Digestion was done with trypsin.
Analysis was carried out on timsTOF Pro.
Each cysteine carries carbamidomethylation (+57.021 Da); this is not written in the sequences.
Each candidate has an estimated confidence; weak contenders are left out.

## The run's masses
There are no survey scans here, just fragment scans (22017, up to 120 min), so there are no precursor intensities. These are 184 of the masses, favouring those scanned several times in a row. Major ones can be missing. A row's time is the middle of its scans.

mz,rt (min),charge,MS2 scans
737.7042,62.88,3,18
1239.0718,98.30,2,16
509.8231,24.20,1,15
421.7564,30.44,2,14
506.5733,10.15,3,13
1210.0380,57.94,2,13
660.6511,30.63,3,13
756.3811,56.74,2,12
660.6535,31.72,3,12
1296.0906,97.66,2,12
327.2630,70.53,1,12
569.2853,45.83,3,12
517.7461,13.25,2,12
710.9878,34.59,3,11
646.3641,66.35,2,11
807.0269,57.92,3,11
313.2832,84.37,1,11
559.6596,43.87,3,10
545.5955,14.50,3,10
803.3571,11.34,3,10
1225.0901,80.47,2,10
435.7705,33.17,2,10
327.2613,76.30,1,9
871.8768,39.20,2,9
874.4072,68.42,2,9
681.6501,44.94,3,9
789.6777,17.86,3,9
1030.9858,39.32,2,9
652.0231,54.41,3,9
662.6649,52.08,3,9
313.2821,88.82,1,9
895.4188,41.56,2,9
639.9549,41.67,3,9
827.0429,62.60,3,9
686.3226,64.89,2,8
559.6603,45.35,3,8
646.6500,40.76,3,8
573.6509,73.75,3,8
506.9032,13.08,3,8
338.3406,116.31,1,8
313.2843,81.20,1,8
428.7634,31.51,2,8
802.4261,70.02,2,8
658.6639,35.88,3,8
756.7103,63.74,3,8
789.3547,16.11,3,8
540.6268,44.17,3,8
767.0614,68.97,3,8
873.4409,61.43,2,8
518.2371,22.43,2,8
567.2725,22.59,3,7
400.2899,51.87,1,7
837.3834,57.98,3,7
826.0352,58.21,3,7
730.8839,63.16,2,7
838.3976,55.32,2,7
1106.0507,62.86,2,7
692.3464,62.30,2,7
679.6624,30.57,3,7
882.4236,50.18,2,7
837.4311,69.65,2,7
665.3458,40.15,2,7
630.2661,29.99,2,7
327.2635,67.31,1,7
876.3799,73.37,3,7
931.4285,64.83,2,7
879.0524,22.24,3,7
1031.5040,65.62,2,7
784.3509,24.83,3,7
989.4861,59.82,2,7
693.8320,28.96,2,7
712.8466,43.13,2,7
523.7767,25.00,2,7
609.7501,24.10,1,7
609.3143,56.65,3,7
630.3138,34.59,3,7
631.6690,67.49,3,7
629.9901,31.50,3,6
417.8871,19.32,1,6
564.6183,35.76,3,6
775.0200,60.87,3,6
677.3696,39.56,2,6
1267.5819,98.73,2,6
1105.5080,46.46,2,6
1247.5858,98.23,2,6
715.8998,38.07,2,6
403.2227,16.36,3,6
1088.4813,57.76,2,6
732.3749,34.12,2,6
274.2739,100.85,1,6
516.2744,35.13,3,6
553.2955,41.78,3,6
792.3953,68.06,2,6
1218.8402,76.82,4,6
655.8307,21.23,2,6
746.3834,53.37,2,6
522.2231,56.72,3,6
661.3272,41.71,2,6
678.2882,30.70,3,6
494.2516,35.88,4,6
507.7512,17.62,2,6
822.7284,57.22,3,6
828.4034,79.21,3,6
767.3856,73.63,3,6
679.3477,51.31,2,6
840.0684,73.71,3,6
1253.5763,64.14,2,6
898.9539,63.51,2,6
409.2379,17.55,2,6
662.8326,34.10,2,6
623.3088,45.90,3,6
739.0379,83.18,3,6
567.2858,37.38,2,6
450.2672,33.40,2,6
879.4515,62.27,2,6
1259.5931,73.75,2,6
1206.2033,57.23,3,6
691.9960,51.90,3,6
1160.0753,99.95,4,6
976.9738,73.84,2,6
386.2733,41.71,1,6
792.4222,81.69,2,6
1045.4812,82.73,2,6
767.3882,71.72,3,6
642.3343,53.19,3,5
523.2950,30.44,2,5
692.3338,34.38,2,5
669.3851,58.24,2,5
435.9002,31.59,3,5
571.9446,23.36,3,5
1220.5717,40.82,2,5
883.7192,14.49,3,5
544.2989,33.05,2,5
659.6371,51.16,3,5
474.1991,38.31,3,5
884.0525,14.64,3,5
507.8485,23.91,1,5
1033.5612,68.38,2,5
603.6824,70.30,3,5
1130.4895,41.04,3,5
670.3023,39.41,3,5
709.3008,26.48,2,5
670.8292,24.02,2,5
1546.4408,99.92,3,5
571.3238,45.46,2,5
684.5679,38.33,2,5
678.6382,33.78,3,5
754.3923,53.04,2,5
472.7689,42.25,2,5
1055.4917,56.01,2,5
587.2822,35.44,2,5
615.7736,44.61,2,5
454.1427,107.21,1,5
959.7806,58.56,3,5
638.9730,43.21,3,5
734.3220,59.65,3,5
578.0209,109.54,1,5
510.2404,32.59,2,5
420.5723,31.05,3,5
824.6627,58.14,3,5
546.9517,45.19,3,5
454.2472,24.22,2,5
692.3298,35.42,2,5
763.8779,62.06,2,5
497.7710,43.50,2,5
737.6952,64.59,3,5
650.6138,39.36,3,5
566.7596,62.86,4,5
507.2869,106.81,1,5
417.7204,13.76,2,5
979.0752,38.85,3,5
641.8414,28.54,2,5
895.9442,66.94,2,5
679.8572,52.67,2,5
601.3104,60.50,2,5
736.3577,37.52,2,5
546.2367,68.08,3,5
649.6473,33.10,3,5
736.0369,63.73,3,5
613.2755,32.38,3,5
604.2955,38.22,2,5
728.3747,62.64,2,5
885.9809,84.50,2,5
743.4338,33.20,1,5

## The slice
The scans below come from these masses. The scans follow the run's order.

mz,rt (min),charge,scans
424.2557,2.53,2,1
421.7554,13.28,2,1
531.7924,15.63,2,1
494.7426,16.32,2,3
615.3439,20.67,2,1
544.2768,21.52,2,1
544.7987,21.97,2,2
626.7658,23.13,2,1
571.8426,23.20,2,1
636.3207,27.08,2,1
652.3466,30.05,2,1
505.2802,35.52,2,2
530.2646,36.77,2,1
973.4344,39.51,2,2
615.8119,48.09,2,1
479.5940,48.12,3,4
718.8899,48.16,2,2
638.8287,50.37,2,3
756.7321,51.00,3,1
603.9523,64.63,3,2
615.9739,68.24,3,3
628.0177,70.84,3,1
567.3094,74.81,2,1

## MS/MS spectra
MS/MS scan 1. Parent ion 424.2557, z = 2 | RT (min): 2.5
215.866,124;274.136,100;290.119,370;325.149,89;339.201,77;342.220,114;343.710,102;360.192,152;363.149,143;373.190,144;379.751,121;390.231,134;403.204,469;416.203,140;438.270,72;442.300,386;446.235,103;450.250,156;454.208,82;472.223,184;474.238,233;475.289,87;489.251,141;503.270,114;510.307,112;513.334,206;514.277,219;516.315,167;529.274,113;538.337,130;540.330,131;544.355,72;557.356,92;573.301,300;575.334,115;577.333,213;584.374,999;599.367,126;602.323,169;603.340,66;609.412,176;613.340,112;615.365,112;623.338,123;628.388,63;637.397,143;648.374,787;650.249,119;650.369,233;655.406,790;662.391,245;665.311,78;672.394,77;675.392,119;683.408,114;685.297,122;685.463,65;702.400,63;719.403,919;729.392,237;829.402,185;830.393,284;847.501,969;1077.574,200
Plausible peptides:
#1 KAAAM[Oxidation]LVK 99%
Peaks accounted for:
584.374 y6-64
847.501 precursor
719.403 y7
655.406 y7-64
648.374 y6
442.300 y4-64
577.333 y5
513.334 y5-64
472.223 b5-17
602.323 b6
637.397 b7-64
489.251 b5
342.220 b4

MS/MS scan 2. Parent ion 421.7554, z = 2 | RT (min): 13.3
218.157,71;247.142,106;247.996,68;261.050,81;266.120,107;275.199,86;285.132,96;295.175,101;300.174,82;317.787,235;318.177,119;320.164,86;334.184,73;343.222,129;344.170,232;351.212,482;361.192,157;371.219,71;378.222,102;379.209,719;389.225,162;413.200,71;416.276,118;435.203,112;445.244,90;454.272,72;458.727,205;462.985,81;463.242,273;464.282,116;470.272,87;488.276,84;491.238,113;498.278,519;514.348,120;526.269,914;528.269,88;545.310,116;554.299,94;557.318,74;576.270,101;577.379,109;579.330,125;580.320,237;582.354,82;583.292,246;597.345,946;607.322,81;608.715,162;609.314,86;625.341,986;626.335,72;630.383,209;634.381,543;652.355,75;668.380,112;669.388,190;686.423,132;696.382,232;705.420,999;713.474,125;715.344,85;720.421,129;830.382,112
Plausible peptides:
#1 HGALFVAK 90%
Peaks accounted for:
705.420 y7
625.341 b6
597.345 a6
526.269 b5
379.209 b4
498.278 a5
351.212 a4
696.382 b7
361.192 b4-18
318.177 internal-FVA
464.282 y4
668.380 a7
577.379 y5
266.120 b3
607.322 b6-18

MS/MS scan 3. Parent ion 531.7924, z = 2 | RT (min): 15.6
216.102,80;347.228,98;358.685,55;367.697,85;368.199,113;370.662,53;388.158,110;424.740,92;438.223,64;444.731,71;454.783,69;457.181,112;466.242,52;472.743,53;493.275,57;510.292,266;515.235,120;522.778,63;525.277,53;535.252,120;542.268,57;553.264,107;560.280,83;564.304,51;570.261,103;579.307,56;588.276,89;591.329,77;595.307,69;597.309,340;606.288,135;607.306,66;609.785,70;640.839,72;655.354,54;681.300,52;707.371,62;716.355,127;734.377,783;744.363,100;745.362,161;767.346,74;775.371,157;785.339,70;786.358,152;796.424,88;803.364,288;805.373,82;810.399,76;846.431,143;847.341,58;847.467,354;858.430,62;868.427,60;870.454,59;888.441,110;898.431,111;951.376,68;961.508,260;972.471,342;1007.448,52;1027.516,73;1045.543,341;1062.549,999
Plausible peptides:
#1 TNIHSYSLK 90%
Peaks accounted for:
734.377 y6
847.467 y7
803.364 b7
510.292 y4
961.508 y8
775.371 a7
535.252 b5-18
898.431 b8-18
388.158 internal-HSY
553.264 b5
347.228 y3
367.697 y6^2
216.102 b2
522.778 precursor-18^2
493.275 y4-17
579.307 y5-18
358.685 y6-18^2
472.743 y8-17^2
525.277 a5
466.242 b4

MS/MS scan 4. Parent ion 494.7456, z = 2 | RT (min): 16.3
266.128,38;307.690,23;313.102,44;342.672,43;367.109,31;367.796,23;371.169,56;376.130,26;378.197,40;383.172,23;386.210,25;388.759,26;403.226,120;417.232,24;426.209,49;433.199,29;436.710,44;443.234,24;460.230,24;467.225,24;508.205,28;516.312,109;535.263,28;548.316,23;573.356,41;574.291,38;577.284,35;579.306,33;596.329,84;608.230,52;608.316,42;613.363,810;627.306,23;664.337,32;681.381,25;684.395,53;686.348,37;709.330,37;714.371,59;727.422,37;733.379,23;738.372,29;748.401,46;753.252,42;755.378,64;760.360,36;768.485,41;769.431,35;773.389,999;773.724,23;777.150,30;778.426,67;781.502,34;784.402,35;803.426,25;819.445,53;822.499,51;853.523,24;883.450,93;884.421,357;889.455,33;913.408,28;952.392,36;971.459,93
Plausible peptides:
#1 QSPCIVER 75%
#2 QSCPIVER 10%
Peaks accounted for (first sequence):
773.389 y6
403.226 y3
516.312 y4
755.378 y6-18
378.197 y6-18^2
386.210 y3-17

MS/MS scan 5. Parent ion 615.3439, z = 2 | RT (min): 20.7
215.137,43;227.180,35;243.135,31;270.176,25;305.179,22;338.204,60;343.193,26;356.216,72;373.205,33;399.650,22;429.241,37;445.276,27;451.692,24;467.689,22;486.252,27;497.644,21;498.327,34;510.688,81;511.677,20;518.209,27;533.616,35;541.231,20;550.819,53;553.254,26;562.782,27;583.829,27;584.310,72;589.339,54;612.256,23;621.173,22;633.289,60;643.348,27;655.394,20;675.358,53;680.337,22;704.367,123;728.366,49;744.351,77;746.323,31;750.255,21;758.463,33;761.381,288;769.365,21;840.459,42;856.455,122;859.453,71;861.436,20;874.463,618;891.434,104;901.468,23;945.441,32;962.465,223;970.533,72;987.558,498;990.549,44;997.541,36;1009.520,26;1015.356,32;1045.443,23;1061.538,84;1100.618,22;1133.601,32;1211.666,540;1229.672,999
Plausible peptides:
#1 ELIIGDRQTGK 99%
Peaks accounted for:
1229.672 precursor
874.463 y8
987.558 y9
761.381 y7
704.367 y6
856.455 y8-18
744.351 y7-17
356.216 b3
970.533 y9-17
338.204 b3-18
589.339 y5
550.819 y10^2
215.137 a2
243.135 b2
1009.520 b9-17
1100.618 y10
305.179 y3

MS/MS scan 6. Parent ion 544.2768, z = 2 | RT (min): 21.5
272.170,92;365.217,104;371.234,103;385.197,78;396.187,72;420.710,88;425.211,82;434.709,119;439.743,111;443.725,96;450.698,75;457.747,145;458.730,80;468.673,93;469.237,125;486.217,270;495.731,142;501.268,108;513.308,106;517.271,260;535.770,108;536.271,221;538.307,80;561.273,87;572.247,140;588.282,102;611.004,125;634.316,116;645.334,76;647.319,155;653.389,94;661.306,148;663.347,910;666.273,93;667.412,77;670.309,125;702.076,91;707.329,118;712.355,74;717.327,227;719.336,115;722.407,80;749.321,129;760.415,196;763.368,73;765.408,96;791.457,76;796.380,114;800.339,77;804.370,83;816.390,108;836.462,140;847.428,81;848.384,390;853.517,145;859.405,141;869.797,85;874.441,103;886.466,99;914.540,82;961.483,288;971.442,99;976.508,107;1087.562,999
Plausible peptides:
#1 [Gln->pyro-Glu]-QANKYEVPR 98%
Peaks accounted for:
663.347 y5
717.327 b6
535.770 precursor-17^2
816.390 b7
976.508 y8
371.234 y3
588.282 b5
272.170 y2
425.211 b4
645.334 y5-18

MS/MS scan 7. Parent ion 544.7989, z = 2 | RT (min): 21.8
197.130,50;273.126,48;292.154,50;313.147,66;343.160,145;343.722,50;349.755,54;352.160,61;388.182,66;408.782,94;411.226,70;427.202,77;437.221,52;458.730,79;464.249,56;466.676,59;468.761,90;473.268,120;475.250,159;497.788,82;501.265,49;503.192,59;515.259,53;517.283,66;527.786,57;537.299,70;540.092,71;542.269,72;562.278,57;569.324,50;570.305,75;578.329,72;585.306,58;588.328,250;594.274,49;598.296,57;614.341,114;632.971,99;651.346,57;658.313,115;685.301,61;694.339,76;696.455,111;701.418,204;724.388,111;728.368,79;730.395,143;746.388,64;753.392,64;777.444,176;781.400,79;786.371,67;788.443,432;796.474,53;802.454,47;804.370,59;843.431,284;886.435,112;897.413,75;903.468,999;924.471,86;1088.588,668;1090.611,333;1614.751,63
Plausible peptides:
#1 GKDSILNDVK 99%
Peaks accounted for:
903.468 y8
1088.588 precursor
788.443 y7
843.431 b8
588.328 y5
701.418 y6
475.250 y4
343.160 internal-LND
473.268 a5
614.341 b6
886.435 y8-17
924.471 b9-18
388.182 b4
501.265 b5

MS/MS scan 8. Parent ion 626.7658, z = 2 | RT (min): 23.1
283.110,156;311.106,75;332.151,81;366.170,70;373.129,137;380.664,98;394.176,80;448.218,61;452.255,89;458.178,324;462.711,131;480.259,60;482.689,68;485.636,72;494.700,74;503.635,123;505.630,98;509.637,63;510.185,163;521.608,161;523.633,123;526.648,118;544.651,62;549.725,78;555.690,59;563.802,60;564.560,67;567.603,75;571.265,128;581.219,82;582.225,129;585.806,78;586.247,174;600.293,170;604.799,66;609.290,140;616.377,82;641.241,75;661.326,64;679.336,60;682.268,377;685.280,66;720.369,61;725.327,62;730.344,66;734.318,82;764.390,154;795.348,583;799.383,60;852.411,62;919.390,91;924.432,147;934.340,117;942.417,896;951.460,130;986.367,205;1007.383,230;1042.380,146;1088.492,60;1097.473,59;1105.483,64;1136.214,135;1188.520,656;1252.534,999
Plausible peptides:
#1 M[Oxidation]YFLTAHHCG 99%
Peaks accounted for:
942.417 y8
795.348 y7
682.268 y6
458.178 b3
510.185 y4
283.110 a2
924.432 y8-18
373.129 y3
462.711 y8-18^2
571.265 b4
581.219 y5
394.176 b3-64
311.106 b2
1105.483 y9
725.327 b6-18

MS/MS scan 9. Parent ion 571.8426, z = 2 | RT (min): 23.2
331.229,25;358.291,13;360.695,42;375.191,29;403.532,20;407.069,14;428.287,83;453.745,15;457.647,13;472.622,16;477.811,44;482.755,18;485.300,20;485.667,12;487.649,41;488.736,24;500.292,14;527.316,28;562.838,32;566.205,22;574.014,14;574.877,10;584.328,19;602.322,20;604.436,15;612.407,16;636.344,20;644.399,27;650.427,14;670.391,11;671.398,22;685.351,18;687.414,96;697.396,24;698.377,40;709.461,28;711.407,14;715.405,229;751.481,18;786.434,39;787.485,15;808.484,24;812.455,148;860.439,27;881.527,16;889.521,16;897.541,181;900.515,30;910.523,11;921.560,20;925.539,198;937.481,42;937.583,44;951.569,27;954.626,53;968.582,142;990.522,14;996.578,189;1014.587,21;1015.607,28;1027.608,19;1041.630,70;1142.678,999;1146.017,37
Plausible peptides:
#1 TSSVRALPLAK 99%
Peaks accounted for:
1142.678 precursor
715.405 b7
925.539 b9
996.578 b10
897.541 a9
812.455 b8
968.582 a10
687.414 a7
428.287 y4
1041.630 y10
954.626 y9
477.811 y9^2
937.583 y9-17
698.377 b7-17
562.838 precursor-18^2
375.191 b4
331.229 y3
697.396 b7-18
602.322 b6
751.481 y7-17
612.407 y6

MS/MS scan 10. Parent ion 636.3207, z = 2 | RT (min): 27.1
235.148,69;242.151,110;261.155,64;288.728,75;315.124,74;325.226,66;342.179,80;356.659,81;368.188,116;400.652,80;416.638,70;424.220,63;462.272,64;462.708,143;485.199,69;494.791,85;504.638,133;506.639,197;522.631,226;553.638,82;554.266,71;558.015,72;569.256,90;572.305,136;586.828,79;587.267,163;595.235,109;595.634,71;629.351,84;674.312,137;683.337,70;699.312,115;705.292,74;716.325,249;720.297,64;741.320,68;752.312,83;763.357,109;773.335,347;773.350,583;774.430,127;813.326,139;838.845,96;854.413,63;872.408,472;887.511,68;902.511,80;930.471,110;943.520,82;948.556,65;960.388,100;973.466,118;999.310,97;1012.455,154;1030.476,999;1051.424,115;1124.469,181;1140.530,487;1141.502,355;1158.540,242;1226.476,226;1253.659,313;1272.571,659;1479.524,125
Plausible peptides:
#1 LQGTVGEYYNK 99%
Peaks accounted for:
1030.476 y9
773.350 y6
1140.530 y10-18
872.408 y7
1141.502 y10-17
716.325 y5
1158.540 y10
1012.455 y9-18
973.466 y8
699.312 y5-17
242.151 b2
261.155 y2
424.220 y3
854.413 y7-18

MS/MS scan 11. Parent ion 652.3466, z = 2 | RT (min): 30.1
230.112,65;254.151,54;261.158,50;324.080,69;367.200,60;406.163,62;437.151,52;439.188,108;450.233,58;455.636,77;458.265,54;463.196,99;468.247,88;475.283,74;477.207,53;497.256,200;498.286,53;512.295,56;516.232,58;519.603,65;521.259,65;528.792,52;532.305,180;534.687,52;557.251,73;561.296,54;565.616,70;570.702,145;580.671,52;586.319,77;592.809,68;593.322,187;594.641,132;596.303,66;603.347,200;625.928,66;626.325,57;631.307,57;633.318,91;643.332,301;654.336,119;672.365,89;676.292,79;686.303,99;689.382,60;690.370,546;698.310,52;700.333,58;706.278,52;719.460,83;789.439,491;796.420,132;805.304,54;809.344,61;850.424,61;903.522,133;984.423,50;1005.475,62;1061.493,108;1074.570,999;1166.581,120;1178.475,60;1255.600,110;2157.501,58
Plausible peptides:
#1 TQGDLVSAGTINK 99%
Peaks accounted for:
1074.570 y11
690.370 y7
789.439 y8
643.332 precursor-18^2
603.347 y6
532.305 y5
672.365 y7-18
586.319 y6-17
475.283 y4
592.809 y12-18^2
596.303 b6-18
230.112 b2

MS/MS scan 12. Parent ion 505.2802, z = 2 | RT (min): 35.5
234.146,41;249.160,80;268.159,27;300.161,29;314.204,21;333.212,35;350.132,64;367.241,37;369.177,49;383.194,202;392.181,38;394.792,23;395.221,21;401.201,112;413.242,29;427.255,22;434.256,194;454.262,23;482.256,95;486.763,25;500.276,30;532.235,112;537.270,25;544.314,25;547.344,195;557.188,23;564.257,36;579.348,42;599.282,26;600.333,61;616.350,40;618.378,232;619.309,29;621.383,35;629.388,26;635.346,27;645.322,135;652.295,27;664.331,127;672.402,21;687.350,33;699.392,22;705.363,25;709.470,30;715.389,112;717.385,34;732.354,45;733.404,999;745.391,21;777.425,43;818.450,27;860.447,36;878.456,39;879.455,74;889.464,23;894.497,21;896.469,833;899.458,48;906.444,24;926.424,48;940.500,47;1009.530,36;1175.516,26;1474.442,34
Plausible peptides:
#1 IYDALTVSK 99%
Peaks accounted for:
733.404 y7
896.469 y8
618.378 y6
547.344 y5
434.256 y4
715.389 y7-18
401.201 internal-DALT
249.160 a2
879.455 y8-17
350.132 internal-YDA
234.146 y2
878.456 y8-18
392.181 b3
333.212 y3
314.204 internal-LTV

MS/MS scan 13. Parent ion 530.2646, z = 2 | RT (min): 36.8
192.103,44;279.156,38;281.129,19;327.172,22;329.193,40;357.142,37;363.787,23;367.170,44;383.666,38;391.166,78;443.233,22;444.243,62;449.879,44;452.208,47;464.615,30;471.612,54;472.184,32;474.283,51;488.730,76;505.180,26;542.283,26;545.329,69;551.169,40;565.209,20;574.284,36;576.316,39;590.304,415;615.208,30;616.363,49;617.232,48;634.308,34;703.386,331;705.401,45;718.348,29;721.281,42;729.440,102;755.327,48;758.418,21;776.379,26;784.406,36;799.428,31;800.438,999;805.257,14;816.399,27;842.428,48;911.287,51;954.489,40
Plausible peptides:
#1 DGSPIFNPGR 99%
Peaks accounted for:
800.438 y7
590.304 y5
703.386 y6
444.243 y8^2
452.208 b5-18
329.193 y3
357.142 b4
443.233 y4

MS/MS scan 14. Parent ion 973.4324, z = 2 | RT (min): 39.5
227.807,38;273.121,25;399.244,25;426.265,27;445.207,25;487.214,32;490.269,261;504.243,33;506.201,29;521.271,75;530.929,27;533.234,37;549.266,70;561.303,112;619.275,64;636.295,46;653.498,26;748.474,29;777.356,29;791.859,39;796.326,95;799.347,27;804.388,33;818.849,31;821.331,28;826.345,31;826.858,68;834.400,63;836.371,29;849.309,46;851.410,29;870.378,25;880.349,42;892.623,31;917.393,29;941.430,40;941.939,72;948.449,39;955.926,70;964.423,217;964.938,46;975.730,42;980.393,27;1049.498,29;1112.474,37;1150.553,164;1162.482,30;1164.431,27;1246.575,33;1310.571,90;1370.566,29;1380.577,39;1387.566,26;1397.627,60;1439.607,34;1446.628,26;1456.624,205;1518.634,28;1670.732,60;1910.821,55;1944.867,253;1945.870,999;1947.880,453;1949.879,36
Plausible peptides: none found

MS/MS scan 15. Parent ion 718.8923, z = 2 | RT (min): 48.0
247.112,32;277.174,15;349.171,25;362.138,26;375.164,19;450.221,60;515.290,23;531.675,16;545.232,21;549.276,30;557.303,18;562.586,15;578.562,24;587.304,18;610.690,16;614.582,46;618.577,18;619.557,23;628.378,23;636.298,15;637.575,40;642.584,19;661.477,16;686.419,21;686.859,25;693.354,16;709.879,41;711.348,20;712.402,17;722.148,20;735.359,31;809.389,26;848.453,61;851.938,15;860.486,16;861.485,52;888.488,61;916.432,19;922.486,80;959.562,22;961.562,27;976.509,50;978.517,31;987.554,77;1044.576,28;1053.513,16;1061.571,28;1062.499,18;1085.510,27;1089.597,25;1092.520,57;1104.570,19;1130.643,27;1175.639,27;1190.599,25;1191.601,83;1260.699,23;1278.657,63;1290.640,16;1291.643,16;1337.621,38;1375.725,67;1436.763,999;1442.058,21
Plausible peptides:
#1 SASIRIPYVTSDK 99%
Peaks accounted for:
1436.763 precursor
922.486 y8
987.554 b9
888.488 b8
450.221 y4
709.879 precursor-18^2
1061.571 y9-17
1175.639 b11
809.389 y7
349.171 y3
1260.699 y11-18
515.290 b5
628.378 b6
959.562 a9

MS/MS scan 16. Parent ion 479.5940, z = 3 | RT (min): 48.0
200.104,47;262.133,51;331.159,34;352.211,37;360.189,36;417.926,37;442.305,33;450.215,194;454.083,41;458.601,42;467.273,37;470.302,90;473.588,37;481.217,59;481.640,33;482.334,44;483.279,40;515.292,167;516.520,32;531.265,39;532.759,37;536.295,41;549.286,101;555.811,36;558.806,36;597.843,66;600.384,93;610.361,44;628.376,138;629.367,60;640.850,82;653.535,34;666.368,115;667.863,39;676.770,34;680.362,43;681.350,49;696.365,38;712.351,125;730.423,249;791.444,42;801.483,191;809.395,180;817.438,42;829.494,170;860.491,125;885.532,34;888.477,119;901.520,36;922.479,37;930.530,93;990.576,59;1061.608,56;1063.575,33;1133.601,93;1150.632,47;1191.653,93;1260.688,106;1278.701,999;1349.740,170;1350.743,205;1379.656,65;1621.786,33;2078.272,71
The same neutral mass as scan 15, at another charge and at about the same time. Shared peaks include that scan's b5, b6, b8, y4, y7 and y8.
Plausible peptides:
#1 SASIRIPYVTSDK 99%
Peaks accounted for:
1278.701 y11
1350.743 y12 13C
450.215 y4
809.395 y7
1349.740 y12
515.292 b5
628.376 b6
712.351 y6
860.491 a8
888.477 b8
666.368 y12-18^2
1260.688 y11-18
549.286 y5
1191.653 y10
600.384 a6
610.361 b6-18
536.295 b10-17^2
922.479 y8
473.588 precursor-18^3
360.189 internal-PYV
331.159 y3-18

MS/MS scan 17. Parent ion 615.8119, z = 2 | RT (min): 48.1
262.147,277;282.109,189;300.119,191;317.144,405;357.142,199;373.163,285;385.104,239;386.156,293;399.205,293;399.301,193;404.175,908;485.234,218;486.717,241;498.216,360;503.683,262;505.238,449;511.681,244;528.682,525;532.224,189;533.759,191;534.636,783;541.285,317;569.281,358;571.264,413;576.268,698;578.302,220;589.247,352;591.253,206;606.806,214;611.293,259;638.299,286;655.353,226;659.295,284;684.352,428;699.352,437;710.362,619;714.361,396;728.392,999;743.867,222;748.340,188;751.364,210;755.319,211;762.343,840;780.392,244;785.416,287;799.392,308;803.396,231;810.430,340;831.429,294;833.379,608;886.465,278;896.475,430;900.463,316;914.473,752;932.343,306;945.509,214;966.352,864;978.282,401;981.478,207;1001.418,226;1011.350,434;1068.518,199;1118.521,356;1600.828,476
Plausible peptides: no confident match

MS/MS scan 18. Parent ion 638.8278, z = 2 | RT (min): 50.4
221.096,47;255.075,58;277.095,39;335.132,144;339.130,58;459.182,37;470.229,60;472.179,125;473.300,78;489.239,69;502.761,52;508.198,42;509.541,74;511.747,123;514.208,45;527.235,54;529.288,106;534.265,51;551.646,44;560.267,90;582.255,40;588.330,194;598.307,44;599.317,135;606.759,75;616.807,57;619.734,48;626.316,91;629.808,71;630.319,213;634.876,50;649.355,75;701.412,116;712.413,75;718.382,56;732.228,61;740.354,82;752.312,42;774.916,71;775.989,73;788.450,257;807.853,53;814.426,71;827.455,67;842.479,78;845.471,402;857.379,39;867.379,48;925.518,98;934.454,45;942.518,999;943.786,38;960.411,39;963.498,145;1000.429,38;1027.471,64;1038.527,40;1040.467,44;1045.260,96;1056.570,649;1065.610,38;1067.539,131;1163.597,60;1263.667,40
Plausible peptides:
#1 GYNPGSIDGVLGK 99%
Peaks accounted for:
942.518 y10
1056.570 y11
845.471 y9
788.450 y8
630.319 precursor-17^2
588.330 y6
335.132 b3
472.179 b5-17
701.412 y7
473.300 y5
629.808 precursor-18^2
827.455 y9-18
221.096 b2

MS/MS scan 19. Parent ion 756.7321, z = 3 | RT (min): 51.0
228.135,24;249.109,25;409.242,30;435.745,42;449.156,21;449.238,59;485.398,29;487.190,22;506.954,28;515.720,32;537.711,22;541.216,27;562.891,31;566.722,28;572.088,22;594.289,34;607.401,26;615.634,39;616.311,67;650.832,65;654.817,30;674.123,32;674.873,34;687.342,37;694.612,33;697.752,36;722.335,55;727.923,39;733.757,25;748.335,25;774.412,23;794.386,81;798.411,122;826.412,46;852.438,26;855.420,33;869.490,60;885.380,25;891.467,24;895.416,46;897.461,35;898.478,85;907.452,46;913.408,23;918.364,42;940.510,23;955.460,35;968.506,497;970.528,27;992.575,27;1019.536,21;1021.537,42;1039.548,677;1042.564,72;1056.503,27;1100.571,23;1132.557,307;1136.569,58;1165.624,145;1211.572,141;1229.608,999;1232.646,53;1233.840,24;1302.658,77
Plausible peptides:
#1 DALREGVGVAAPPEIAQQM[Oxidation]TAK 90%
Peaks accounted for:
1229.608 y11
1039.548 b11
968.506 b10
1132.557 y10
798.411 b8
650.832 y12^2
449.238 b9^2
722.335 y6
1021.537 b11-18
897.461 b9
594.289 y5
940.510 a10

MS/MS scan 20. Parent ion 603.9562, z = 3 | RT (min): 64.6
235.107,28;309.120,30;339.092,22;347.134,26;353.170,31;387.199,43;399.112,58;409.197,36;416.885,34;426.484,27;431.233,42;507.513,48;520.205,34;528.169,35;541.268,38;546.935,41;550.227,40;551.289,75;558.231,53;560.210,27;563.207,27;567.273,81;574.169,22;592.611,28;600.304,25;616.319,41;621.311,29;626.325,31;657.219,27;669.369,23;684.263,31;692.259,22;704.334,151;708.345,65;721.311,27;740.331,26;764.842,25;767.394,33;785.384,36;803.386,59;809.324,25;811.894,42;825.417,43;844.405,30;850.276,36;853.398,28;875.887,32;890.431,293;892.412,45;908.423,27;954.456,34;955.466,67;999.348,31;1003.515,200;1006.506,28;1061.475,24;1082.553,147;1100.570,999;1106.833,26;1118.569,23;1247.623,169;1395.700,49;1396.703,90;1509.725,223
Plausible peptides:
#1 DGQDFFPLSVHYQEK 99%
Peaks accounted for:
1100.570 y9
890.431 y7
1509.725 y12
1003.515 y8
1247.623 y10
704.334 y5
1082.553 y9-18
567.273 y4
399.112 b4-17
558.231 internal-HYQE
785.384 y6-18
563.207 b5
692.259 b6-18

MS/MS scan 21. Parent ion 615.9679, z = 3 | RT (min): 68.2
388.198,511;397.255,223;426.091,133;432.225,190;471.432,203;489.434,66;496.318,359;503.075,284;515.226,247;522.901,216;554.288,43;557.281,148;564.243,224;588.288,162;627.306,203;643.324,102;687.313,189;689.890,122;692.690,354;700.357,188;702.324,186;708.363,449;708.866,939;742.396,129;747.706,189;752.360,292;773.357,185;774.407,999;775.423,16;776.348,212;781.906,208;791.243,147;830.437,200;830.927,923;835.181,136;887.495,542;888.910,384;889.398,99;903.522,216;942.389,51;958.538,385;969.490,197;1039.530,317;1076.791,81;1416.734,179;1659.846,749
Plausible peptides:
#1 ADPFPVM[Oxidation]NAIYDVHIK 90%
Peaks accounted for:
774.407 y6
1659.846 y14
887.495 y7
708.363 y12^2
958.538 y8
496.318 y4
515.226 internal-YDVH
397.255 y3
781.906 y13^2
627.306 b6
830.437 y14^2
702.324 internal-PFPVM[Oxidation]N
942.389 b9-17

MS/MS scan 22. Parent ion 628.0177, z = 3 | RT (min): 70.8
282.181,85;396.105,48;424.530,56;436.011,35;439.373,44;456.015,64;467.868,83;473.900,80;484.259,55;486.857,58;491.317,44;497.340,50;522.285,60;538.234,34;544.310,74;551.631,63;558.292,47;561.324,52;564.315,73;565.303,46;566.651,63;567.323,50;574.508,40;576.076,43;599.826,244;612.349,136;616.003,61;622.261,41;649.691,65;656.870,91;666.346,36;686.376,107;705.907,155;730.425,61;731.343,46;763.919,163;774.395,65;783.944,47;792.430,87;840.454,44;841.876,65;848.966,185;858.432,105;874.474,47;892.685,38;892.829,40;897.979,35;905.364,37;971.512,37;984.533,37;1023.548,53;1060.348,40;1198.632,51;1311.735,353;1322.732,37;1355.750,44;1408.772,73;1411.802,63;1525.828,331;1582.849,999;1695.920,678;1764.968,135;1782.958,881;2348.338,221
Plausible peptides:
#1 VSIGDVLARIPQEGSVNK 99%
Peaks accounted for:
1582.849 y15
1782.958 y17
1695.920 y16
1311.735 y12
1525.828 y14
599.826 y11^2
705.907 y13^2
1764.968 y17-18
858.432 y8
282.181 b3-18
564.315 y10^2
1198.632 y11
971.512 y9

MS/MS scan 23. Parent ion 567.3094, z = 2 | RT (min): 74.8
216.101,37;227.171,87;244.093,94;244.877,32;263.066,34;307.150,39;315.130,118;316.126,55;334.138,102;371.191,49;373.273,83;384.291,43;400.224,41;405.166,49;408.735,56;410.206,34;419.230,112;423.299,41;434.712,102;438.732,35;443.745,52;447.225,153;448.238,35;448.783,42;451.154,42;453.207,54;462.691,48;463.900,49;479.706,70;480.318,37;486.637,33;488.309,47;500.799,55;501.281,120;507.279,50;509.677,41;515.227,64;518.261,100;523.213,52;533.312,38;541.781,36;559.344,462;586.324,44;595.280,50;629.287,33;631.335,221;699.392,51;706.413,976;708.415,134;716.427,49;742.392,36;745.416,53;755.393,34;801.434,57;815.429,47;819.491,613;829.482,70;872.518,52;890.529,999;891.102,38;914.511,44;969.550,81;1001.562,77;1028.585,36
Plausible peptides:
#1 DQAIFADLIK 99%
Peaks accounted for:
890.529 y8
706.413 y6
819.491 y7
559.344 y5
447.225 internal-IFAD
315.130 b3
334.138 internal-FAD
244.093 b2
1001.562 y9-17
500.799 y9-18^2
872.518 y8-18
488.309 y4
216.101 a2
410.206 b4-18
629.287 b6-17

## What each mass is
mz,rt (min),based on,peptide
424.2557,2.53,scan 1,KAAAM[Oxidation]LVK
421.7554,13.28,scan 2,HGALFVAK
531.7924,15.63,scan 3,TNIHSYSLK
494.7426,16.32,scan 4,QSPCIVER (uncertain)
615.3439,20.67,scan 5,ELIIGDRQTGK
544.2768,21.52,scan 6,[Gln->pyro-Glu]-QANKYEVPR
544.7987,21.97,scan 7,GKDSILNDVK
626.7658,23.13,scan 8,M[Oxidation]YFLTAHHCG
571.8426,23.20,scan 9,TSSVRALPLAK
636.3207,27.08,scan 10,LQGTVGEYYNK
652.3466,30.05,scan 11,TQGDLVSAGTINK
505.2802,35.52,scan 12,IYDALTVSK
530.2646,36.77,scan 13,DGSPIFNPGR
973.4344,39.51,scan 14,unknown
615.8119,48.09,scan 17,unknown
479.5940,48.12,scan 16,SASIRIPYVTSDK
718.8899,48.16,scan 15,SASIRIPYVTSDK
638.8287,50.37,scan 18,GYNPGSIDGVLGK
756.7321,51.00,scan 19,DALREGVGVAAPPEIAQQM[Oxidation]TAK
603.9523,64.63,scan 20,DGQDFFPLSVHYQEK
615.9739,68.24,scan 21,ADPFPVM[Oxidation]NAIYDVHIK
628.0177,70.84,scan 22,VSIGDVLARIPQEGSVNK
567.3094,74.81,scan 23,DQAIFADLIK